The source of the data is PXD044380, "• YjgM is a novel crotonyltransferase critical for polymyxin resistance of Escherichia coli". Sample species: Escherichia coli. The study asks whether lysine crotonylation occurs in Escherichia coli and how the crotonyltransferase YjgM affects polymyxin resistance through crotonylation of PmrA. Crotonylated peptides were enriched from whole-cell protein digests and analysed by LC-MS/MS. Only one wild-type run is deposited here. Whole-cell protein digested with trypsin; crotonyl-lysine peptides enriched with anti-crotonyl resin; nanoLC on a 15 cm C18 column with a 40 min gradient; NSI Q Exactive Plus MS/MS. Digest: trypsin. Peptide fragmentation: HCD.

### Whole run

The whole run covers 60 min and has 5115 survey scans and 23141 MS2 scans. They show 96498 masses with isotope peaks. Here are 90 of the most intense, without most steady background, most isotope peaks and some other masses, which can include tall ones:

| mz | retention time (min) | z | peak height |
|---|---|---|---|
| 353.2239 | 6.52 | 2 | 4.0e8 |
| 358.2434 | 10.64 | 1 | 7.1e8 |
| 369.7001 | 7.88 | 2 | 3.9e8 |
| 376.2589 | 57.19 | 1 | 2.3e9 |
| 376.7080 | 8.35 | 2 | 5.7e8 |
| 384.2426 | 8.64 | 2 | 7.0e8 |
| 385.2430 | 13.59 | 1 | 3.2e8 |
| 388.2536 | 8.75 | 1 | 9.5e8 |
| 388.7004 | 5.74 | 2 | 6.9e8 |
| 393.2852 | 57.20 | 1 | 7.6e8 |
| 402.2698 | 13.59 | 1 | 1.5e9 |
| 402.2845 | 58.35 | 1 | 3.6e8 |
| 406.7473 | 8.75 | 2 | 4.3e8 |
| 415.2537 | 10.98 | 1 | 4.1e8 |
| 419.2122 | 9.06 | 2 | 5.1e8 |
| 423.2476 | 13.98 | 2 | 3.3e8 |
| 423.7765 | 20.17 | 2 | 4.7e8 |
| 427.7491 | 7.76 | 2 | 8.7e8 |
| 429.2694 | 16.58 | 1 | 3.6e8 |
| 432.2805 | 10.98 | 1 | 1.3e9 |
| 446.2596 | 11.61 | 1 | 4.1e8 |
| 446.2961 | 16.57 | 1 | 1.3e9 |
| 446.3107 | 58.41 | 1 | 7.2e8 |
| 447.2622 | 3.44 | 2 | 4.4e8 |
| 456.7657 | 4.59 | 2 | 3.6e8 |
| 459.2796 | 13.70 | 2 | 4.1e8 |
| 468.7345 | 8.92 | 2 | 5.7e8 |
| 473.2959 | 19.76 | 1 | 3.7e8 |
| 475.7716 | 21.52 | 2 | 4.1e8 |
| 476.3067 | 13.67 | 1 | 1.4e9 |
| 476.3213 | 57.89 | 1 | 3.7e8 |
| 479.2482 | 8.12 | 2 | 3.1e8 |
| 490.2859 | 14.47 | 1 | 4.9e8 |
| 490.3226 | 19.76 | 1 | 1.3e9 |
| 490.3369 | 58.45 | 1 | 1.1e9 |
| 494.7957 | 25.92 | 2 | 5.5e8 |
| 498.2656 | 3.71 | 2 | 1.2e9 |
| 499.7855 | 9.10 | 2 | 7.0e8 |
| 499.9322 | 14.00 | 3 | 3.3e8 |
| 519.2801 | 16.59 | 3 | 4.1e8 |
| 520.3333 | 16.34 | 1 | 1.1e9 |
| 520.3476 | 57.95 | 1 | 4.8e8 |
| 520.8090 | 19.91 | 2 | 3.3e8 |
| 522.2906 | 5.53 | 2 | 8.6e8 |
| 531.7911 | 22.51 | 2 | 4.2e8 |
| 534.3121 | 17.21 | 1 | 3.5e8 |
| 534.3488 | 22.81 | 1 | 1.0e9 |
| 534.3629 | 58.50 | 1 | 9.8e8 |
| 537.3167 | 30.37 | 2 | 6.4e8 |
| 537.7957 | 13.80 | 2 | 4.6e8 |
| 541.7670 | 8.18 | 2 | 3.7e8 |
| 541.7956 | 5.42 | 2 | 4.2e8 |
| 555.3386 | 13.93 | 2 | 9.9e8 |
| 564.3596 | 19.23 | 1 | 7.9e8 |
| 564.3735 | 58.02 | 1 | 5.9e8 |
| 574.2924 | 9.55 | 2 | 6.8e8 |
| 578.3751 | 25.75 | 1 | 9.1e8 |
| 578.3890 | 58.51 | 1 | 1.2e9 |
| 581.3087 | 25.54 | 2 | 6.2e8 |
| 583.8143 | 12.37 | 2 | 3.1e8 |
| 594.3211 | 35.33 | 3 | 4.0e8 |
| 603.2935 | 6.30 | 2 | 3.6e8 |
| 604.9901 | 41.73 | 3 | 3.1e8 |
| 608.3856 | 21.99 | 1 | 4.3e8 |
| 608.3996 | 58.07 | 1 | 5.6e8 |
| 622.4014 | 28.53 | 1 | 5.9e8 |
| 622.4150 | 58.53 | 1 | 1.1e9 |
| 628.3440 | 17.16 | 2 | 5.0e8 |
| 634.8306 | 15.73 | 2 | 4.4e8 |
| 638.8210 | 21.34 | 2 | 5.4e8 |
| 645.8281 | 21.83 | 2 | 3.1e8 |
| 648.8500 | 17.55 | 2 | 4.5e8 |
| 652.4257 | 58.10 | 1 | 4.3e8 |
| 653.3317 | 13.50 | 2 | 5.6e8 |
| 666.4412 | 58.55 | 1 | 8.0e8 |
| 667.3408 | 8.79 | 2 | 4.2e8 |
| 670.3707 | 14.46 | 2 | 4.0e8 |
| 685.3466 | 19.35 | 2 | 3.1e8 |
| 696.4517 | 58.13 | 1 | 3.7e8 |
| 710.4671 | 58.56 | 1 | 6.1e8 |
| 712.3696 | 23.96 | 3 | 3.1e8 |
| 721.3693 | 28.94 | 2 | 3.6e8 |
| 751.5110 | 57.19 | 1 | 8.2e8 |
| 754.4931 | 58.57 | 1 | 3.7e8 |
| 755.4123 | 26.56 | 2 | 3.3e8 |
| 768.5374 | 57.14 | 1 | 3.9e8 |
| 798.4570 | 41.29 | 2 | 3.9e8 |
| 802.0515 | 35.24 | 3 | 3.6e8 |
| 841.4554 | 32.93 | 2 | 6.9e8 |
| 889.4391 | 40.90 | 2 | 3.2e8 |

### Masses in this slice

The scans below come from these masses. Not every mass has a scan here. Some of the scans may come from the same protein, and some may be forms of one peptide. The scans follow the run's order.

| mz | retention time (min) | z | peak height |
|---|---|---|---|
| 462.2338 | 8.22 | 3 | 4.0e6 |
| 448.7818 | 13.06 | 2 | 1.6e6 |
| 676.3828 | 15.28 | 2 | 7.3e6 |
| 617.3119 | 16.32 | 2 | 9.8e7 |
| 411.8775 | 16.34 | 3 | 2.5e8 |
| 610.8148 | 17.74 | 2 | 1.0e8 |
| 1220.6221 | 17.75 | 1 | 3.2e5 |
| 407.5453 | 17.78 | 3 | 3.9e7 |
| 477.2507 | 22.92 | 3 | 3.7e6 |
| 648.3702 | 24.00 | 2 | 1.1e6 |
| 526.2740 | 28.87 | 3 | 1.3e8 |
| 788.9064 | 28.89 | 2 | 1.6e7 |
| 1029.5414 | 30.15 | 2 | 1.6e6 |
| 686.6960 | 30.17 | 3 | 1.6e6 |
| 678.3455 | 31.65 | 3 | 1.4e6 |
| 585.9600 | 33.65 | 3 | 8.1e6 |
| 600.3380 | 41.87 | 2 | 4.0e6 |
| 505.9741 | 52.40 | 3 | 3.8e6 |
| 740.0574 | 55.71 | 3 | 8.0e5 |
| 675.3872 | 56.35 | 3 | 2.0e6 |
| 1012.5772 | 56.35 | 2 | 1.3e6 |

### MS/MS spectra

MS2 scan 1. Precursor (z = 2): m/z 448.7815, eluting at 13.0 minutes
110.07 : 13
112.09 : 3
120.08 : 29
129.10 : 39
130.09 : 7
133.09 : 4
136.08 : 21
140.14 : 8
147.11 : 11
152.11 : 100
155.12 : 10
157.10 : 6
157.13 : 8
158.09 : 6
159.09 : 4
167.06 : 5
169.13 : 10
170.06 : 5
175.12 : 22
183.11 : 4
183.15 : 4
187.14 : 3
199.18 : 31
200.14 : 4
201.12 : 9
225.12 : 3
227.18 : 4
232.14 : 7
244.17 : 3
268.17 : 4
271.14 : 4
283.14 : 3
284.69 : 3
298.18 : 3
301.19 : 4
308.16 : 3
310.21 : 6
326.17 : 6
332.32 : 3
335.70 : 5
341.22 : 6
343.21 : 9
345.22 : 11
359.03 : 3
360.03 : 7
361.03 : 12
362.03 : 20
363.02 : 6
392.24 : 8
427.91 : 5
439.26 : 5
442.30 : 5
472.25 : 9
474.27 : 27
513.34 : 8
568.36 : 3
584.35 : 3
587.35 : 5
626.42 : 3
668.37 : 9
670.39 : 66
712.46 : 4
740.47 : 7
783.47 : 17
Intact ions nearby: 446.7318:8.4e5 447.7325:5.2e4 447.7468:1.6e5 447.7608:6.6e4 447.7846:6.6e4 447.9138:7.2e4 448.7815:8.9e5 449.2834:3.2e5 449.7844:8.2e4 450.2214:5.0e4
Possible identities:
1. IIK(cr)EIGR | 95%
Source protein: Uncharacterized protein YbiB (ybiB, P30177)
Ions assigned: 112.09: imm R-NH3 | 158.09: y1-NH3+ | 175.12: y1+ | 199.18: a2+ | 227.18: b2+ | 232.14: y2+ | 335.70: y5++ | 345.22: y3+ | 392.24: y6++ | 439.26: internal-IK(cr)E | 474.27: y4+ | 670.39: y5+ | 783.47: y6+

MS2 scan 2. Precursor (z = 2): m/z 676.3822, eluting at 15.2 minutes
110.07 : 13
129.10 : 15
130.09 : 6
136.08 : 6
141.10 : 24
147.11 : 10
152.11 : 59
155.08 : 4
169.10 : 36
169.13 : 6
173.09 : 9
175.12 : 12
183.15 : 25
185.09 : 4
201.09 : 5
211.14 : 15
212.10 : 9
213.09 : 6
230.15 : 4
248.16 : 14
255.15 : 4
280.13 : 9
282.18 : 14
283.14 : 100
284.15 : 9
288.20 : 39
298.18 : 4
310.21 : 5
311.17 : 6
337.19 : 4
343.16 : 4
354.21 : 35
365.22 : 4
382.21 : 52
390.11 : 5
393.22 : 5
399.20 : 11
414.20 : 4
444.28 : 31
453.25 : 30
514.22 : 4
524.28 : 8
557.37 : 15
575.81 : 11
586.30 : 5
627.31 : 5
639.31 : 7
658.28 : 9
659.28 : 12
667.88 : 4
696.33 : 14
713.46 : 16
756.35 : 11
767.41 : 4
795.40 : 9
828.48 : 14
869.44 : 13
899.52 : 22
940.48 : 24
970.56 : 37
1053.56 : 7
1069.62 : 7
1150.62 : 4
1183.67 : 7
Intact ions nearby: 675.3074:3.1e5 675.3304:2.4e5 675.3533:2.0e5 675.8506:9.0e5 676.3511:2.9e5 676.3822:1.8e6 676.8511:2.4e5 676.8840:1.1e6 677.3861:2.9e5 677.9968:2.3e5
Possible identities: no confident match

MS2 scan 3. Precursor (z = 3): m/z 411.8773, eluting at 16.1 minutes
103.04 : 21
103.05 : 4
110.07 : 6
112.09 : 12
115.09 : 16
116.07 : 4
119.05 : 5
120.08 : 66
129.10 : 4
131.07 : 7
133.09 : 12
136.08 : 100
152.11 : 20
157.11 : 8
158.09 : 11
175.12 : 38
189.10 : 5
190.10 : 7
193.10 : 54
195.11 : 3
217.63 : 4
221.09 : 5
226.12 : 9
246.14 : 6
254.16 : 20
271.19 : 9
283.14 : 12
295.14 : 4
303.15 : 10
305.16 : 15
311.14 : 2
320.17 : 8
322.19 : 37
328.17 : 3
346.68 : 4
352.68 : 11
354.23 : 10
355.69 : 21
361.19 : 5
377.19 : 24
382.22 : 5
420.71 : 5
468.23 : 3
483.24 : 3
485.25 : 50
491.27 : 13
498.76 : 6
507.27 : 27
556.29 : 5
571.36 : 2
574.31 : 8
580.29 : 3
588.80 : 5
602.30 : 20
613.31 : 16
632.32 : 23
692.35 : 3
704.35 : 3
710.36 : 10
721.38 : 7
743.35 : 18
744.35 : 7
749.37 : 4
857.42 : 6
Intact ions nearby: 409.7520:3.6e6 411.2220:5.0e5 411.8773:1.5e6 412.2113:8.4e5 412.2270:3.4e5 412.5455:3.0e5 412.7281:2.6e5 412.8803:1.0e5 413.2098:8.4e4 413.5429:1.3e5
Possible identities:
1. GYRPQFYFR | 99%
Source protein: Elongation factor Tu (tufA, P0A6N3)
Ions assigned: 112.09: imm R-NH3 | 120.08: imm F | 136.08: imm Y | 157.11: y1-H2O+ | 158.09: y1-NH3+ | 175.12: y1+ | 189.10: b3++ | 193.10: a2+ | 221.09: b2+ | 226.12: internal-PQ | 254.16: internal-RP | 283.14: internal-FY-CO | 305.16: y2-NH3+ | 311.14: internal-FY | 320.17: internal-YR | 322.19: y2+ | 377.19: b3+ | 382.22: internal-RPQ | 420.71: y6-NH3++ | 468.23: y3-NH3+ | 485.25: y3+ | 498.76: y7-NH3++ | 507.27: y7++ | 574.31: a5+ | 580.29: y8-NH3++ | 588.80: y8++ | 602.30: b5+ | 632.32: y4+ | 721.38: a6+ | 743.35: y5-NH3+ | 749.37: b6+ | 857.42: y6+

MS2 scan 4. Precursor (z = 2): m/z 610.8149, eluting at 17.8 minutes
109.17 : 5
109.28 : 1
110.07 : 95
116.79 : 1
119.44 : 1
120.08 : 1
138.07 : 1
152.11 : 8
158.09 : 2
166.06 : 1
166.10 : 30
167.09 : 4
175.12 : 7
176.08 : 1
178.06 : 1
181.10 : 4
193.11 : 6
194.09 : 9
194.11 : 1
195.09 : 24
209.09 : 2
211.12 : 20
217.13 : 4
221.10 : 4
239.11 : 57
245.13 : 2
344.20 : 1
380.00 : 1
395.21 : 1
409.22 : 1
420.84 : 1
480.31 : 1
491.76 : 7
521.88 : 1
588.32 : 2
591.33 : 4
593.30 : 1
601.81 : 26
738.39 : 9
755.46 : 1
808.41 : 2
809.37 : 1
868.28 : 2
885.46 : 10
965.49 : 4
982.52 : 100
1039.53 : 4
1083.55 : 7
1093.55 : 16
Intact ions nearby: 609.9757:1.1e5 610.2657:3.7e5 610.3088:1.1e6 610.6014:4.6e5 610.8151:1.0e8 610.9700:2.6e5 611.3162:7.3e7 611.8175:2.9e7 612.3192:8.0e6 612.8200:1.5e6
Possible identities:
1. HTPFFK(cr)GYR | 90%
Source protein: Elongation factor Tu (tufA, P0A6N3)
Ions assigned: 110.07: imm H | 120.08: imm F | 158.09: y1-NH3+ | 175.12: y1+ | 211.12: a2+ | 217.13: internal-PF-CO | 221.10: b2-H2O+ | 239.11: b2+ | 245.13: internal-PF | 344.20: internal-FK(cr) | 395.21: y3+ | 491.76: y7++ | 588.32: internal-PFFK(cr) | 591.33: y4+ | 601.81: prec-H2O++ | 738.39: y5+ | 808.41: internal-PFFK(cr)GY | 885.46: y6+ | 965.49: y7-NH3+ | 982.52: y7+ | 1083.55: y8+

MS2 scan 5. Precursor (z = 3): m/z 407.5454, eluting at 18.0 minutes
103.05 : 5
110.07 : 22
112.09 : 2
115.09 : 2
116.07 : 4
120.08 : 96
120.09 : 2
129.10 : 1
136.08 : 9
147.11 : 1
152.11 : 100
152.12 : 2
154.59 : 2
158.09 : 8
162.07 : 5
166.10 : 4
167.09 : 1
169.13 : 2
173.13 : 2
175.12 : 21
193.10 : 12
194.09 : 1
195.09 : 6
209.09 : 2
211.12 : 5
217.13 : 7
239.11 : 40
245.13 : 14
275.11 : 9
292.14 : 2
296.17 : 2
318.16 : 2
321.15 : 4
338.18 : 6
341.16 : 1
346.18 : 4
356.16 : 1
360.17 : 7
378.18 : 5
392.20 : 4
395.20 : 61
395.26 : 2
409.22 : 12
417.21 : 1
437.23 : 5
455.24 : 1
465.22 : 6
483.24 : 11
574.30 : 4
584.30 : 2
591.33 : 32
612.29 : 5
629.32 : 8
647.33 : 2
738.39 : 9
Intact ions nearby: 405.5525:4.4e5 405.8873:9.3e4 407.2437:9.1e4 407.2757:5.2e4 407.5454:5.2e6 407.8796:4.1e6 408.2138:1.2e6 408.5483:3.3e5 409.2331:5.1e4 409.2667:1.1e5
Same neutral mass as scan 4, in a different charge state and at about the same time. Recurring here: that scan's b2+, y1+, y3+, y4+ and y5+.
Possible identities:
1. HTPFFK(cr)GYR | 90%
Source protein: Elongation factor Tu (tufA, P0A6N3)
Ions assigned: 110.07: imm H | 112.09: imm R-NH3 | 120.08: imm F | 136.08: imm Y | 158.09: y1-NH3+ | 175.12: y1+ | 211.12: a2+ | 217.13: internal-PF-CO | 239.11: b2+ | 245.13: internal-PF | 296.17: y4++ | 318.16: b3-H2O+ | 321.15: y2-NH3+ | 338.18: y2+ | 346.18: internal-TPF | 378.18: y3-NH3+ | 392.20: internal-PFF | 395.20: y3+ | 417.21: internal-K(cr)GY | 455.24: a4+ | 465.22: b4-H2O+ | 483.24: b4+ | 574.30: y4-NH3+ | 591.33: y4+ | 612.29: b5-H2O+ | 738.39: y5+

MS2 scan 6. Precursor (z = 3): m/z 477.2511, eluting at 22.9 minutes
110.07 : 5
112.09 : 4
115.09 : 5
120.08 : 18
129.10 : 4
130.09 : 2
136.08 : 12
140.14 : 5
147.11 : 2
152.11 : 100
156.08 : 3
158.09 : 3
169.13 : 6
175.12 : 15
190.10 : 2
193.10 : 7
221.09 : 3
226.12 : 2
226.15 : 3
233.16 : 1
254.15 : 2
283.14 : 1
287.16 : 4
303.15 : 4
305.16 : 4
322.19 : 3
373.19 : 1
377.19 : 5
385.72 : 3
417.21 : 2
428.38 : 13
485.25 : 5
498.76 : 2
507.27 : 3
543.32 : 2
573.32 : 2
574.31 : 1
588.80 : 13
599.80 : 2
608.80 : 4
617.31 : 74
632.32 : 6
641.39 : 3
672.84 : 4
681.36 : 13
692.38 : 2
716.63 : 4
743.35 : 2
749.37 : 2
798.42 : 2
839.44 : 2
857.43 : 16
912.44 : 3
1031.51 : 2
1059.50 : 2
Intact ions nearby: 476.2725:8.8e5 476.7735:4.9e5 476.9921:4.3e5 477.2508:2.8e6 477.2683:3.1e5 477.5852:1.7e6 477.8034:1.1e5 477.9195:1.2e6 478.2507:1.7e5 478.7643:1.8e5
Relative to scan 3, the neutral mass is about 196.12 Da heavier. The peaks in common include that scan's y1+, y2+, y3+, y4+, y6+, y7++ and y8++. Shifted by that mass, divided by the ion's charge: that scan's b2+ to 417.21 (b3+ here), b3+ to 573.32 (b4+ here), b3++ to 287.16 (b4++ here), b5+ to 798.42 (b6+ here).
Possible identities:
1. K(cr)GYRPQFYFR | 90%
Source protein: Elongation factor Tu (tufA, P0A6N3)
Ions assigned: 112.09: imm R-NH3 | 120.08: imm F | 136.08: imm Y | 158.09: y1-NH3+ | 169.13: a1+ | 175.12: y1+ | 193.10: internal-GY-CO | 221.09: internal-GY | 226.12: internal-PQ | 226.15: a2+ | 254.15: b2+ | 287.16: b4++ | 305.16: y2-NH3+ | 322.19: y2+ | 373.19: internal-PQF | 377.19: internal-GYR | 417.21: b3+ | 485.25: y3+ | 498.76: y7-NH3++ | 507.27: y7++ | 573.32: b4+ | 588.80: y8++ | 608.80: y9-NH3++ | 617.31: y9++ | 632.32: y4+ | 743.35: y5-NH3+ | 798.42: b6+ | 857.43: y6+

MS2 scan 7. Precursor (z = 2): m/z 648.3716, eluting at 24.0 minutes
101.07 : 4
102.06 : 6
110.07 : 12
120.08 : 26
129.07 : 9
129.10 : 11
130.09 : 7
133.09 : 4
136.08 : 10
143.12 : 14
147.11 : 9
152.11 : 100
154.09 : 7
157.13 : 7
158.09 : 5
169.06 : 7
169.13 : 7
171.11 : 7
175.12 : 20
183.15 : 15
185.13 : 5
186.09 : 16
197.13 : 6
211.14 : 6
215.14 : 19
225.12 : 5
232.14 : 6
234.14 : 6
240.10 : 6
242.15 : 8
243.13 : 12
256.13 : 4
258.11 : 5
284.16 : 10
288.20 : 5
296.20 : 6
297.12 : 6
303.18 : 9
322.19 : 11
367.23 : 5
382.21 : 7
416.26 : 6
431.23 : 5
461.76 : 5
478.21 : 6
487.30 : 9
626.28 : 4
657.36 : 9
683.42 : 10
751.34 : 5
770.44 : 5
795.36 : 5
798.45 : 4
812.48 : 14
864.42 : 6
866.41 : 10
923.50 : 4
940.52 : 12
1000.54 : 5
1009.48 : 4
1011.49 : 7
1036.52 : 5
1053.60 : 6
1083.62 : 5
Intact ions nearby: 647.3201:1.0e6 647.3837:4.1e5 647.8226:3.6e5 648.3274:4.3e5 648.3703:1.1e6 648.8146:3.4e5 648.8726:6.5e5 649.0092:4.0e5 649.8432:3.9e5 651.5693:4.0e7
Possible identities:
1. ELLQEK(cr)ALAGR | 99%
Source protein: DNA helicase II (uvrD, P03018)
Ions assigned: 101.07: imm Q | 102.06: a1+ | 158.09: y1-NH3+ | 175.12: y1+ | 215.14: a2+ | 225.12: b2-H2O+ | 232.14: y2+ | 242.15: internal-LAG | 243.13: b2+ | 303.18: y3+ | 416.26: y4+ | 461.76: y8-H2O++ | 487.30: y5+ | 683.42: y6+ | 923.50: y8-NH3+ | 940.52: y8+ | 1053.60: y9+

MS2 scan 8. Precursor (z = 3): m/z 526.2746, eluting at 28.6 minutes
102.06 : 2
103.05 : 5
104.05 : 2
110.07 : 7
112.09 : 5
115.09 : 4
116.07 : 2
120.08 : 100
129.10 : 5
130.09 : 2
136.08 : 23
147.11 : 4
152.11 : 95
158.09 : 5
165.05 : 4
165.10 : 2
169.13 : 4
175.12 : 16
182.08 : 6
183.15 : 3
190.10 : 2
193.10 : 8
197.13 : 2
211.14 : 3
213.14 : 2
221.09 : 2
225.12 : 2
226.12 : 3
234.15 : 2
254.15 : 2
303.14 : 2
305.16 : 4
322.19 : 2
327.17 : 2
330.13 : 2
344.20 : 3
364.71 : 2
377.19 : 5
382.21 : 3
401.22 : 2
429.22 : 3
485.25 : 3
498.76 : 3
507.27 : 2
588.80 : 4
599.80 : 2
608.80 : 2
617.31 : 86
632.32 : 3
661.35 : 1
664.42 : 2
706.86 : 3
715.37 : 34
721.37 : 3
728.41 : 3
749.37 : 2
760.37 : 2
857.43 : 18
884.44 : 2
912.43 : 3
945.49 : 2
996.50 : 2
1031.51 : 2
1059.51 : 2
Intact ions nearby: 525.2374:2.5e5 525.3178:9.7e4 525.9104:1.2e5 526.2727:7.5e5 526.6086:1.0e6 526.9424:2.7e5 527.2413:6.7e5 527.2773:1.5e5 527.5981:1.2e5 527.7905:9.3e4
Against scan 6, the neutral mass is about 147.07 Da heavier. Recurring here: scan 6's y1+, y2+, y3+, y4+, y6+, y7++, y8++ and y9++. Shifted by that mass: that scan's b2+ to 401.22 (b3+ here), b6+ to 945.49 (b7+ here).
Possible identities:
1. FK(cr)GYRPQFYFR | 90%
Source protein: Elongation factor Tu (tufA, P0A6N3)
Ions assigned: 112.09: imm R-NH3 | 120.08: imm F | 136.08: imm Y | 158.09: y1-NH3+ | 175.12: y1+ | 193.10: internal-GY-CO | 221.09: internal-GY | 226.12: internal-PQ | 254.15: internal-K(cr)G | 305.16: y2-NH3+ | 322.19: y2+ | 327.17: b2-NH3+ | 344.20: b2+ | 377.19: internal-GYR | 401.22: b3+ | 429.22: y6++ | 485.25: y3+ | 498.76: y7-NH3++ | 507.27: y7++ | 588.80: y8++ | 608.80: y9-NH3++ | 617.31: y9++ | 632.32: y4+ | 706.86: y10-NH3++ | 715.37: y10++ | 760.37: y5+ | 857.43: y6+ | 945.49: b7+ | 996.50: y7-NH3+

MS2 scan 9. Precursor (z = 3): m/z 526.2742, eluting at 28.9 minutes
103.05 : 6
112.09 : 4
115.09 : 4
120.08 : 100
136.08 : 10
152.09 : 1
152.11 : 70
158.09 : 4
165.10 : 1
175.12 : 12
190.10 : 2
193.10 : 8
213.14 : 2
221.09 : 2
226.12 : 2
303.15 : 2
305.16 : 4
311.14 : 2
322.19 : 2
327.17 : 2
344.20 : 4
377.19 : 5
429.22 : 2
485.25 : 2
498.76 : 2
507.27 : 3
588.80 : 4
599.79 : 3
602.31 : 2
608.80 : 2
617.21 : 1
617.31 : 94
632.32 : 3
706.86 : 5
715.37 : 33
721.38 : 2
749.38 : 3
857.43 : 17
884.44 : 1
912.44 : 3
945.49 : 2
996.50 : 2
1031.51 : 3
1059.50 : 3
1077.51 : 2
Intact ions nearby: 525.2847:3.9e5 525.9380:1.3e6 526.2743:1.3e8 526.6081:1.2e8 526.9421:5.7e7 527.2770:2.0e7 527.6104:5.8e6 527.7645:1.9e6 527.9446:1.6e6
Same precursor as scan 8 and at about the same time. The peaks in common include scan 8's y3+, y4+, y6+, y6++, y7++, y8++, y9++ and y10++.
Possible identities:
1. FK(cr)GYRPQFYFR | 90%
Source protein: Elongation factor Tu (tufA, P0A6N3)
Ions assigned: 112.09: imm R-NH3 | 120.08: imm F | 136.08: imm Y | 158.09: y1-NH3+ | 175.12: y1+ | 193.10: internal-GY-CO | 221.09: internal-GY | 226.12: internal-PQ | 305.16: y2-NH3+ | 311.14: internal-FY | 322.19: y2+ | 327.17: b2-NH3+ | 344.20: b2+ | 377.19: internal-GYR | 429.22: y6++ | 485.25: y3+ | 498.76: y7-NH3++ | 507.27: y7++ | 588.80: y8++ | 608.80: y9-NH3++ | 617.31: y9++ | 632.32: y4+ | 706.86: y10-NH3++ | 715.37: y10++ | 857.43: y6+ | 945.49: b7+ | 996.50: y7-NH3+

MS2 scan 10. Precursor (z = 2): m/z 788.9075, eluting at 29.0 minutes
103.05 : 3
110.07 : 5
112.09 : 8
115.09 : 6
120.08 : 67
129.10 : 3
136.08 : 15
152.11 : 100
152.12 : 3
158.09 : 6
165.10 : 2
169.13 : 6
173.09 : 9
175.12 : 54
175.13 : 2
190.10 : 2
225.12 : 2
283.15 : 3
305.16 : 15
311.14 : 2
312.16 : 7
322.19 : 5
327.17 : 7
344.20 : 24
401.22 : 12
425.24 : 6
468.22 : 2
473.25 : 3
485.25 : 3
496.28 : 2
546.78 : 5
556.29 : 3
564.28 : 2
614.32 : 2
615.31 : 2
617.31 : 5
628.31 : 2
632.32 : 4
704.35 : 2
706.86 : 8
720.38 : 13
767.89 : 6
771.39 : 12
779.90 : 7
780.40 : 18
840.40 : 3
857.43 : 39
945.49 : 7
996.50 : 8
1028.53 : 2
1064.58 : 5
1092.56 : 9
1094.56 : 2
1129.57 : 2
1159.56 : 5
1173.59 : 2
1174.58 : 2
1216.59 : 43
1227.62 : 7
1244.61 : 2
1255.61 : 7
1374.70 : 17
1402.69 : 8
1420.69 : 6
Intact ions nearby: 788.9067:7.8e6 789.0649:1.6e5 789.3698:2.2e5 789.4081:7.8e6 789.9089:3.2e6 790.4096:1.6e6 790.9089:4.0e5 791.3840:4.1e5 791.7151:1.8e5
The same neutral mass as scan 9, in a different charge state and at about the same time. Shared peaks include that scan's b2+, b7+, y1+, y2+, y3+, y4+, y6+ and y9++.
Possible identities:
1. FK(cr)GYRPQFYFR | 90%
Source protein: Elongation factor Tu (tufA, P0A6N3)
Ions assigned: 112.09: imm R-NH3 | 120.08: imm F | 136.08: imm Y | 158.09: y1-NH3+ | 175.12: y1+ | 283.15: internal-FY-CO | 305.16: y2-NH3+ | 311.14: internal-FY | 322.19: y2+ | 327.17: b2-NH3+ | 344.20: b2+ | 401.22: b3+ | 468.22: y3-NH3+ | 473.25: b7++ | 485.25: y3+ | 546.78: b8++ | 564.28: b4+ | 617.31: y9++ | 628.31: b9++ | 632.32: y4+ | 706.86: y10-NH3++ | 720.38: b5+ | 779.90: prec-H2O++ | 780.40: prec-NH3++ | 840.40: y6-NH3+ | 857.43: y6+ | 945.49: b7+ | 996.50: y7-NH3+ | 1092.56: b8+ | 1159.56: y8-NH3+ | 1216.59: y9-NH3+ | 1255.61: b9+ | 1374.70: a10+ | 1402.69: b10+

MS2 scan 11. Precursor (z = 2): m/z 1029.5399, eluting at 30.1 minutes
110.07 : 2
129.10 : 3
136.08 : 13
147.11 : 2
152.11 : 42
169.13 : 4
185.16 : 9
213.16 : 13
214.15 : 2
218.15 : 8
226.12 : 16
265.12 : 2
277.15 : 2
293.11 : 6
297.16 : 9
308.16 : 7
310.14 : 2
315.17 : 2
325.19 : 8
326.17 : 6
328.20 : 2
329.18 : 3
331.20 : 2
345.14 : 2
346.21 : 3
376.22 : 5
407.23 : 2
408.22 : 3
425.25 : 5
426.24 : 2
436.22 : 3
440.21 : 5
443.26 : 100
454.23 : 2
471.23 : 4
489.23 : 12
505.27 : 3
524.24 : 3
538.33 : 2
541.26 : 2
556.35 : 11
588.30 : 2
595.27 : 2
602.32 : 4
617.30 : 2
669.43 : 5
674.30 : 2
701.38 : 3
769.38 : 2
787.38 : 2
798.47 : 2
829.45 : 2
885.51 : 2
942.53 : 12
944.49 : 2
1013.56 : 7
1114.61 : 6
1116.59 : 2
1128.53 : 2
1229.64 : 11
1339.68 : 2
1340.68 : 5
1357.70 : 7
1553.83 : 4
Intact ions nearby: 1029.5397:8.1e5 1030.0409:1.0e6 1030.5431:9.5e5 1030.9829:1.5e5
Possible identities:
1. VLYEK(cr)QDTAGSELLPQAK | 99%
Source protein: Uncharacterized protein YbiB (ybiB, P30177)
Ions assigned: 129.10: y1-H2O+ | 136.08: imm Y | 147.11: y1+ | 185.16: a2+ | 213.16: b2+ | 218.15: y2+ | 226.12: internal-PQ | 265.12: internal-YE-CO | 277.15: internal-LY | 293.11: internal-YE | 297.16: internal-PQA | 308.16: internal-EK(cr)-H2O | 325.19: internal-K(cr)Q | 326.17: internal-EK(cr) | 328.20: y3-H2O+ | 329.18: y3-NH3+ | 345.14: internal-QDT | 346.21: y3+ | 376.22: b3+ | 425.25: y4-H2O+ | 436.22: internal-EK(cr)Q-H2O | 440.21: internal-K(cr)QD | 443.26: y4+ | 454.23: internal-EK(cr)Q | 471.23: internal-YEK(cr)-H2O | 489.23: internal-YEK(cr) | 505.27: b4+ | 541.26: internal-K(cr)QDT | 556.35: y5+ | 602.32: internal-LYEK(cr) | 617.30: internal-YEK(cr)Q | 669.43: y6+ | 701.38: b5+ | 798.47: y7+ | 829.45: b6+ | 885.51: y8+ | 942.53: y9+ | 1013.56: y10+ | 1114.61: y11+ | 1229.64: y12+ | 1339.68: y13-H2O+ | 1340.68: y13-NH3+ | 1357.70: y13+ | 1553.83: y14+

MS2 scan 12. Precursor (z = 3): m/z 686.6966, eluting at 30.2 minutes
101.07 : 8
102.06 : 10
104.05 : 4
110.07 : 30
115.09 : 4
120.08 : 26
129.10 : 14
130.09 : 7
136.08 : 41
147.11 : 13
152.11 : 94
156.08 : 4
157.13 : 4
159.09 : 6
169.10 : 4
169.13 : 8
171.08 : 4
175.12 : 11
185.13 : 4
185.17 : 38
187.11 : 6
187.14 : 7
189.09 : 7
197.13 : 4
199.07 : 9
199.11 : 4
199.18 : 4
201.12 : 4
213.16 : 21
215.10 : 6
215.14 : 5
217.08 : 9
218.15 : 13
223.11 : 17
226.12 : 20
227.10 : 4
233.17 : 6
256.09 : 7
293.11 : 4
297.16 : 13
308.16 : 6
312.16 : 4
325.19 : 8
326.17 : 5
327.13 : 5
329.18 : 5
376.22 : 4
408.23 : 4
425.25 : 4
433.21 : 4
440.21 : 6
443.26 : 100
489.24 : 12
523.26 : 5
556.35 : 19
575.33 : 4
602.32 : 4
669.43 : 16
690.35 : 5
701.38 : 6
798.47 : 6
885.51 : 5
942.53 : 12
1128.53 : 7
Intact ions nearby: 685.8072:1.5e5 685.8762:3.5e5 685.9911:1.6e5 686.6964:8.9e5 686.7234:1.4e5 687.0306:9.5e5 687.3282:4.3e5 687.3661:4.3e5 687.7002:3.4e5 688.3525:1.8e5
The same neutral mass as scan 11, in a different charge state and at about the same time. The peaks in common include scan 11's y1+, y2+, y4+, y5+, y6+, y7+, y8+ and y9+.
Possible identities:
1. VLYEK(cr)QDTAGSELLPQAK | 99%
Source protein: Uncharacterized protein YbiB (ybiB, P30177)
Ions assigned: 101.07: imm Q | 102.06: imm E | 129.10: y1-H2O+ | 130.09: y1-NH3+ | 136.08: imm Y | 147.11: y1+ | 185.17: a2+ | 189.09: internal-DT-CO | 199.07: internal-DT-H2O | 201.12: y2-NH3+ | 213.16: b2+ | 217.08: internal-DT | 218.15: y2+ | 226.12: internal-PQ | 293.11: internal-YE | 297.16: internal-PQA | 308.16: internal-EK(cr)-H2O | 325.19: internal-K(cr)Q | 326.17: internal-EK(cr) | 329.18: y3-NH3+ | 376.22: b3+ | 425.25: y4-H2O+ | 440.21: internal-K(cr)QD | 443.26: y4+ | 489.24: internal-YEK(cr) | 556.35: y5+ | 602.32: internal-LYEK(cr) | 669.43: y6+ | 701.38: b5+ | 798.47: y7+ | 885.51: y8+ | 942.53: y9+

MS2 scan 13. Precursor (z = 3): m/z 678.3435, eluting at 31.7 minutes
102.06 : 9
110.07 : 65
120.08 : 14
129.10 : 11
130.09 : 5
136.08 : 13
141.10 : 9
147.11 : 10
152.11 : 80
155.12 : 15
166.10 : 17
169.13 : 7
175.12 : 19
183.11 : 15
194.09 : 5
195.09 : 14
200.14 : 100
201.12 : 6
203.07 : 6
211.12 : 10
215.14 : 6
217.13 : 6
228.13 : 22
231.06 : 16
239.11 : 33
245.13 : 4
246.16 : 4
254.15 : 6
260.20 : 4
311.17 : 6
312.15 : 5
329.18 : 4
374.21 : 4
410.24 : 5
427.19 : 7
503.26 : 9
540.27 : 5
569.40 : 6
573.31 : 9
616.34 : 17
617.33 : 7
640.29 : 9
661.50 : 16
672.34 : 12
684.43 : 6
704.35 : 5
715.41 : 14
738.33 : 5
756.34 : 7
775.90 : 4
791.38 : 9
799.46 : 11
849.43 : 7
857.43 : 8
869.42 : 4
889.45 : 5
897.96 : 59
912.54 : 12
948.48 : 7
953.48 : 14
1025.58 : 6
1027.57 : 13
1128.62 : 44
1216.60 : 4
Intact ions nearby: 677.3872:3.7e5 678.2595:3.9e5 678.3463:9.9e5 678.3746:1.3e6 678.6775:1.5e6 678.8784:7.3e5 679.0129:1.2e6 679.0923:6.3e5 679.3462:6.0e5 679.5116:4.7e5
Possible identities:
1. HTPFFK(ac)GYRPQFYFR | 40%
Source protein: Elongation factor Tu (tufA, P0A6N3), if the peptide is right
Ions assigned: 110.07: imm H | 120.08: imm F | 136.08: imm Y | 175.12: y1+ | 211.12: a2+ | 239.11: b2+ | 672.34: prec-H2O+++ | 775.90: y11++ | 849.43: y12++ | 857.43: b7+ | 889.45: y13-NH3++ | 897.96: y13++ | 948.48: y14++ | 1216.60: y9-NH3+

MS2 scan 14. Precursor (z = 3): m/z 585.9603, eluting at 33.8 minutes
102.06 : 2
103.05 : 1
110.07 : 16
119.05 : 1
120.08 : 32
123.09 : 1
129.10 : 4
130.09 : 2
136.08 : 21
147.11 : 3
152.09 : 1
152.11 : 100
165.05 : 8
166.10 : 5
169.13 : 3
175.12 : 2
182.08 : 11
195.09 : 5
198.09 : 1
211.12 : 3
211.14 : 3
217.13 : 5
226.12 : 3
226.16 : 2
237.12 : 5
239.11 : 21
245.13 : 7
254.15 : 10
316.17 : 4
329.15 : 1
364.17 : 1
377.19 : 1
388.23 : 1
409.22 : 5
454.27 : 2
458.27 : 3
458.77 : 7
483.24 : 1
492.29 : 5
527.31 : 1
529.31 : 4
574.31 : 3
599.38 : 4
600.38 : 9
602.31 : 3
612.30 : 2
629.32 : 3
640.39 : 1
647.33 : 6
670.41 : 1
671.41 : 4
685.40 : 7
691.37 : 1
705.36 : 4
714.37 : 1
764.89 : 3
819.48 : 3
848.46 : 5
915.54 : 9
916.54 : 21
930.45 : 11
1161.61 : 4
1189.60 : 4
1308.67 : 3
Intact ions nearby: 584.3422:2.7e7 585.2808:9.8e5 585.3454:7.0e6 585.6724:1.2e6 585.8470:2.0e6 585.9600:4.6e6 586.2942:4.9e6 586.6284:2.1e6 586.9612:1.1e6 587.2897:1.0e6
Possible identities:
1. HTPFFK(cr)GYRPQFY | 40%
Source protein: Elongation factor Tu (tufA, P0A6N3), if the peptide is right
Ions assigned: 110.07: imm H | 120.08: imm F | 136.08: imm Y | 182.08: y1+ | 211.12: a2+ | 239.11: b2+ | 329.15: y2+ | 377.19: internal-GYR | 483.24: b4+ | 612.30: b5-H2O+ | 705.36: b11-H2O++ | 714.37: b11++ | 930.45: y7+

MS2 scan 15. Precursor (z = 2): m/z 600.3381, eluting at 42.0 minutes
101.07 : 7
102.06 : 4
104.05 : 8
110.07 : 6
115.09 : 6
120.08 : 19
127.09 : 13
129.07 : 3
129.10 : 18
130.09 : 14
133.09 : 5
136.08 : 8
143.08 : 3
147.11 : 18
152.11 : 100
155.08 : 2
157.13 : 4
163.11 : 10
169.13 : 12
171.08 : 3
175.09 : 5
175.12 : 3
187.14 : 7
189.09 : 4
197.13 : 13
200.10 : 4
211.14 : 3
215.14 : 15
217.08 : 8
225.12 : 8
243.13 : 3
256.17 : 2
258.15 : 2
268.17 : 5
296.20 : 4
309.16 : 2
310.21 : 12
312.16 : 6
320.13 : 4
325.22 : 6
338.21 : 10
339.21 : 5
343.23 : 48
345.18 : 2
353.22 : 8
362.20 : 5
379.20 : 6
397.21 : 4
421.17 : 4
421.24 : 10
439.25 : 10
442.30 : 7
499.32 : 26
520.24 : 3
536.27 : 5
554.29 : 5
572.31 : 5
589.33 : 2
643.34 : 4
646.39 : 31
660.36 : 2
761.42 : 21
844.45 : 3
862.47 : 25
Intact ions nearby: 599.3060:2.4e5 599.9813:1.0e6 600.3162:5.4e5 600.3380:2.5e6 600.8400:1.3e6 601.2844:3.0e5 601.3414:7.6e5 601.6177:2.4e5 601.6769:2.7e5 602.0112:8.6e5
Possible identities: no peptide assigned

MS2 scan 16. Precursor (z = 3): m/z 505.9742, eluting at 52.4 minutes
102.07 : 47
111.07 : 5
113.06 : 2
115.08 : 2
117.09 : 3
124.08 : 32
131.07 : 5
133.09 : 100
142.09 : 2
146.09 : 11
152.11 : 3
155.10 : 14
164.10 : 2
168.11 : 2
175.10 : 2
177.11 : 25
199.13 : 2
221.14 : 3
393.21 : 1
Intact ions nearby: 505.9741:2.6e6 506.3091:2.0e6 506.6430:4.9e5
Possible identities: unknown

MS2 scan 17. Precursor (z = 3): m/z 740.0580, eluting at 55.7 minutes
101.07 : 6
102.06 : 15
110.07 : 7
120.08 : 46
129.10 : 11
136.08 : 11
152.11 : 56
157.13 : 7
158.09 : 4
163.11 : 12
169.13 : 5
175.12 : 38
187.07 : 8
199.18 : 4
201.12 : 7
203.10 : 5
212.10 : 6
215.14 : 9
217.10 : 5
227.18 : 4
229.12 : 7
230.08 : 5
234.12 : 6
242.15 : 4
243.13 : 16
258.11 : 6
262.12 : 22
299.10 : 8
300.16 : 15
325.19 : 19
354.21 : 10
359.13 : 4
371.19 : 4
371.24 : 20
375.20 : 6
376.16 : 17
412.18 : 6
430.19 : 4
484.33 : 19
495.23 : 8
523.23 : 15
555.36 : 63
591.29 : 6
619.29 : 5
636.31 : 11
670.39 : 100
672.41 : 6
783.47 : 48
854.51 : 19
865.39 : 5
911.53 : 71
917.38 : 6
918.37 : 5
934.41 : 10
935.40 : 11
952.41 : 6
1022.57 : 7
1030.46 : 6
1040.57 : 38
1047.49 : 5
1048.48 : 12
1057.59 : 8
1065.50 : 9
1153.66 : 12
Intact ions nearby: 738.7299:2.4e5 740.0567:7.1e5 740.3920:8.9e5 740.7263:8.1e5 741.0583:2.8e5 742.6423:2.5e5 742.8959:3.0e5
Possible identities:
1. FNNFINDSLLEGAIDALK(cr)R | 99%
Source protein: 6,7-dimethyl-8-ribityllumazine synthase (ribH, P61717)
Ions assigned: 102.06: imm E | 120.08: imm F | 158.09: y1-NH3+ | 175.12: y1+ | 187.07: internal-EG | 199.18: internal-LL-CO | 201.12: internal-SL | 215.14: internal-LE-CO | 227.18: internal-LL | 229.12: internal-ID | 230.08: internal-ND | 234.12: a2+ | 242.15: internal-GAI | 243.13: internal-LE | 258.11: internal-EGA | 262.12: b2+ | 300.16: internal-LEG | 354.21: y2-NH3+ | 359.13: b3-NH3+ | 371.19: internal-LEGA | 371.24: y2+ | 375.20: internal-NFI | 376.16: b3+ | 430.19: internal-INDS | 484.33: y3+ | 495.23: a4+ | 523.23: b4+ | 555.36: y4+ | 619.29: b5-NH3+ | 636.31: b5+ | 670.39: y5+ | 783.47: y6+ | 854.51: y7+ | 865.39: b7+ | 911.53: y8+ | 934.41: b8-H2O+ | 935.40: b8-NH3+ | 952.41: b8+ | 1022.57: y9-H2O+ | 1040.57: y9+ | 1047.49: b9-H2O+ | 1048.48: b9-NH3+ | 1065.50: b9+ | 1153.66: y10+

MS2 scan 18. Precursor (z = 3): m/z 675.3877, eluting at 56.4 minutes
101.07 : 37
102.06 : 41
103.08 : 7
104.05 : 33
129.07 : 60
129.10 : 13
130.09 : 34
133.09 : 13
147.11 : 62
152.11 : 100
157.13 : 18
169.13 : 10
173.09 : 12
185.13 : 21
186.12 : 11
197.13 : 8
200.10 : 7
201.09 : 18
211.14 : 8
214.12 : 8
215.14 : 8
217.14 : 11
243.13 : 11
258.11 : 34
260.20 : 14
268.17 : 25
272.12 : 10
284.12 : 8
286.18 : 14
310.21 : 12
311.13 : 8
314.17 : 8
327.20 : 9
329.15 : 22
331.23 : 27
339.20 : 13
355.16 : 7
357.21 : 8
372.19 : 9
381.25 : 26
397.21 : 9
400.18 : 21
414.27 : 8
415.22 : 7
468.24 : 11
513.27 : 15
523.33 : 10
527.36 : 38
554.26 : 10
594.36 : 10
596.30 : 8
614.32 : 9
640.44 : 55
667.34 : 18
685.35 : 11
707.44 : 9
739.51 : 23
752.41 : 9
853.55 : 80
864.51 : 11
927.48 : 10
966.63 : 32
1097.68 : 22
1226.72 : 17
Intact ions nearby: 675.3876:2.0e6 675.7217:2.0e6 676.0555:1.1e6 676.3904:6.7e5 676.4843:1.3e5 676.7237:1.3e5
Possible identities:
1. GAEAALTALEMINVLK(cr)AIK | 99%
Source protein: 6,7-dimethyl-8-ribityllumazine synthase (ribH, P61717)
Ions assigned: 101.07: a2+ | 102.06: imm E | 104.05: imm M | 129.07: b2+ | 129.10: y1-H2O+ | 130.09: y1-NH3+ | 147.11: y1+ | 157.13: internal-AL-CO | 173.09: internal-TA | 185.13: internal-AL | 186.12: internal-NV-CO | 197.13: internal-LT-H2O | 201.09: internal-AE | 214.12: internal-NV | 215.14: internal-LT | 243.13: internal-LE | 258.11: b3+ | 260.20: y2+ | 268.17: internal-K(cr)A | 272.12: internal-AEA | 286.18: internal-ALT | 310.21: internal-LK(cr) | 311.13: b4-H2O+ | 314.17: internal-ALE | 327.20: internal-INV | 329.15: b4+ | 331.23: y3+ | 357.21: internal-AALT | 372.19: a5+ | 381.25: internal-LK(cr)A | 400.18: b5+ | 415.22: internal-TALE | 513.27: b6+ | 523.33: internal-NVLK(cr) | 527.36: y4+ | 596.30: b7-H2O+ | 614.32: b7+ | 640.44: y5+ | 667.34: b8-H2O+ | 685.35: b8+ | 739.51: y6+ | 853.55: y7+ | 927.48: b10+ | 966.63: y8+ | 1097.68: y9+ | 1226.72: y10+

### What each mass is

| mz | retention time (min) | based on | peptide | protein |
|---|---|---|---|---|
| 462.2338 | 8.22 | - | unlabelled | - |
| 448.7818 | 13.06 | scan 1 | IIK(cr)EIGR | ybiB |
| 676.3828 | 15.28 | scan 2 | unlabelled | - |
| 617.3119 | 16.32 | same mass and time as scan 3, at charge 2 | GYRPQFYFR | tufA |
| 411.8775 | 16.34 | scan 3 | GYRPQFYFR | tufA |
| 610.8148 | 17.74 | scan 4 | HTPFFK(cr)GYR | tufA |
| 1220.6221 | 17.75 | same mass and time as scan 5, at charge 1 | HTPFFK(cr)GYR | tufA |
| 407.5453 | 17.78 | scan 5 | HTPFFK(cr)GYR | tufA |
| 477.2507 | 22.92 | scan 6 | K(cr)GYRPQFYFR | tufA |
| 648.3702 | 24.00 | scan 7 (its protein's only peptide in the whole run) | ELLQEK(cr)ALAGR | uvrD (rests on one peptide) |
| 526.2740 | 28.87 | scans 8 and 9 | FK(cr)GYRPQFYFR | tufA |
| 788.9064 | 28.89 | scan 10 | FK(cr)GYRPQFYFR | tufA |
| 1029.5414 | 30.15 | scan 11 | VLYEK(cr)QDTAGSELLPQAK | ybiB |
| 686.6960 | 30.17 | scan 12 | VLYEK(cr)QDTAGSELLPQAK | ybiB |
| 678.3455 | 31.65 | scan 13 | HTPFFK(ac)GYRPQFYFR (only a guess) | tufA, if the peptide is right |
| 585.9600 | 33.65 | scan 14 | HTPFFK(cr)GYRPQFY (only a guess) | tufA, if the peptide is right |
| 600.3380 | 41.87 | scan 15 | unlabelled | - |
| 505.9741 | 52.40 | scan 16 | unlabelled | - |
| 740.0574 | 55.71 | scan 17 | FNNFINDSLLEGAIDALK(cr)R | ribH |
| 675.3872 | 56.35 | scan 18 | GAEAALTALEMINVLK(cr)AIK | ribH |
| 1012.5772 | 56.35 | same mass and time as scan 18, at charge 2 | GAEAALTALEMINVLK(cr)AIK | ribH |

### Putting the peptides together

- Scans 1, 11 and 12: 2 peptides of Uncharacterized protein YbiB (ybiB, P30177). These scans cover residues 6-12 and 252-269 of its 320 residues.
- Scans 3, 4, 5, 6, 8, 9 and 10: 4 peptides of Elongation factor Tu (tufA, P0A6N3). These scans cover residues 320-334 of its 394 residues. Scans 13 and 14 may belong here too.
- Scans 17 and 18: 2 peptides of 6,7-dimethyl-8-ribityllumazine synthase (ribH, P61717). These scans cover residues 22-40 and 137-155 of its 156 residues.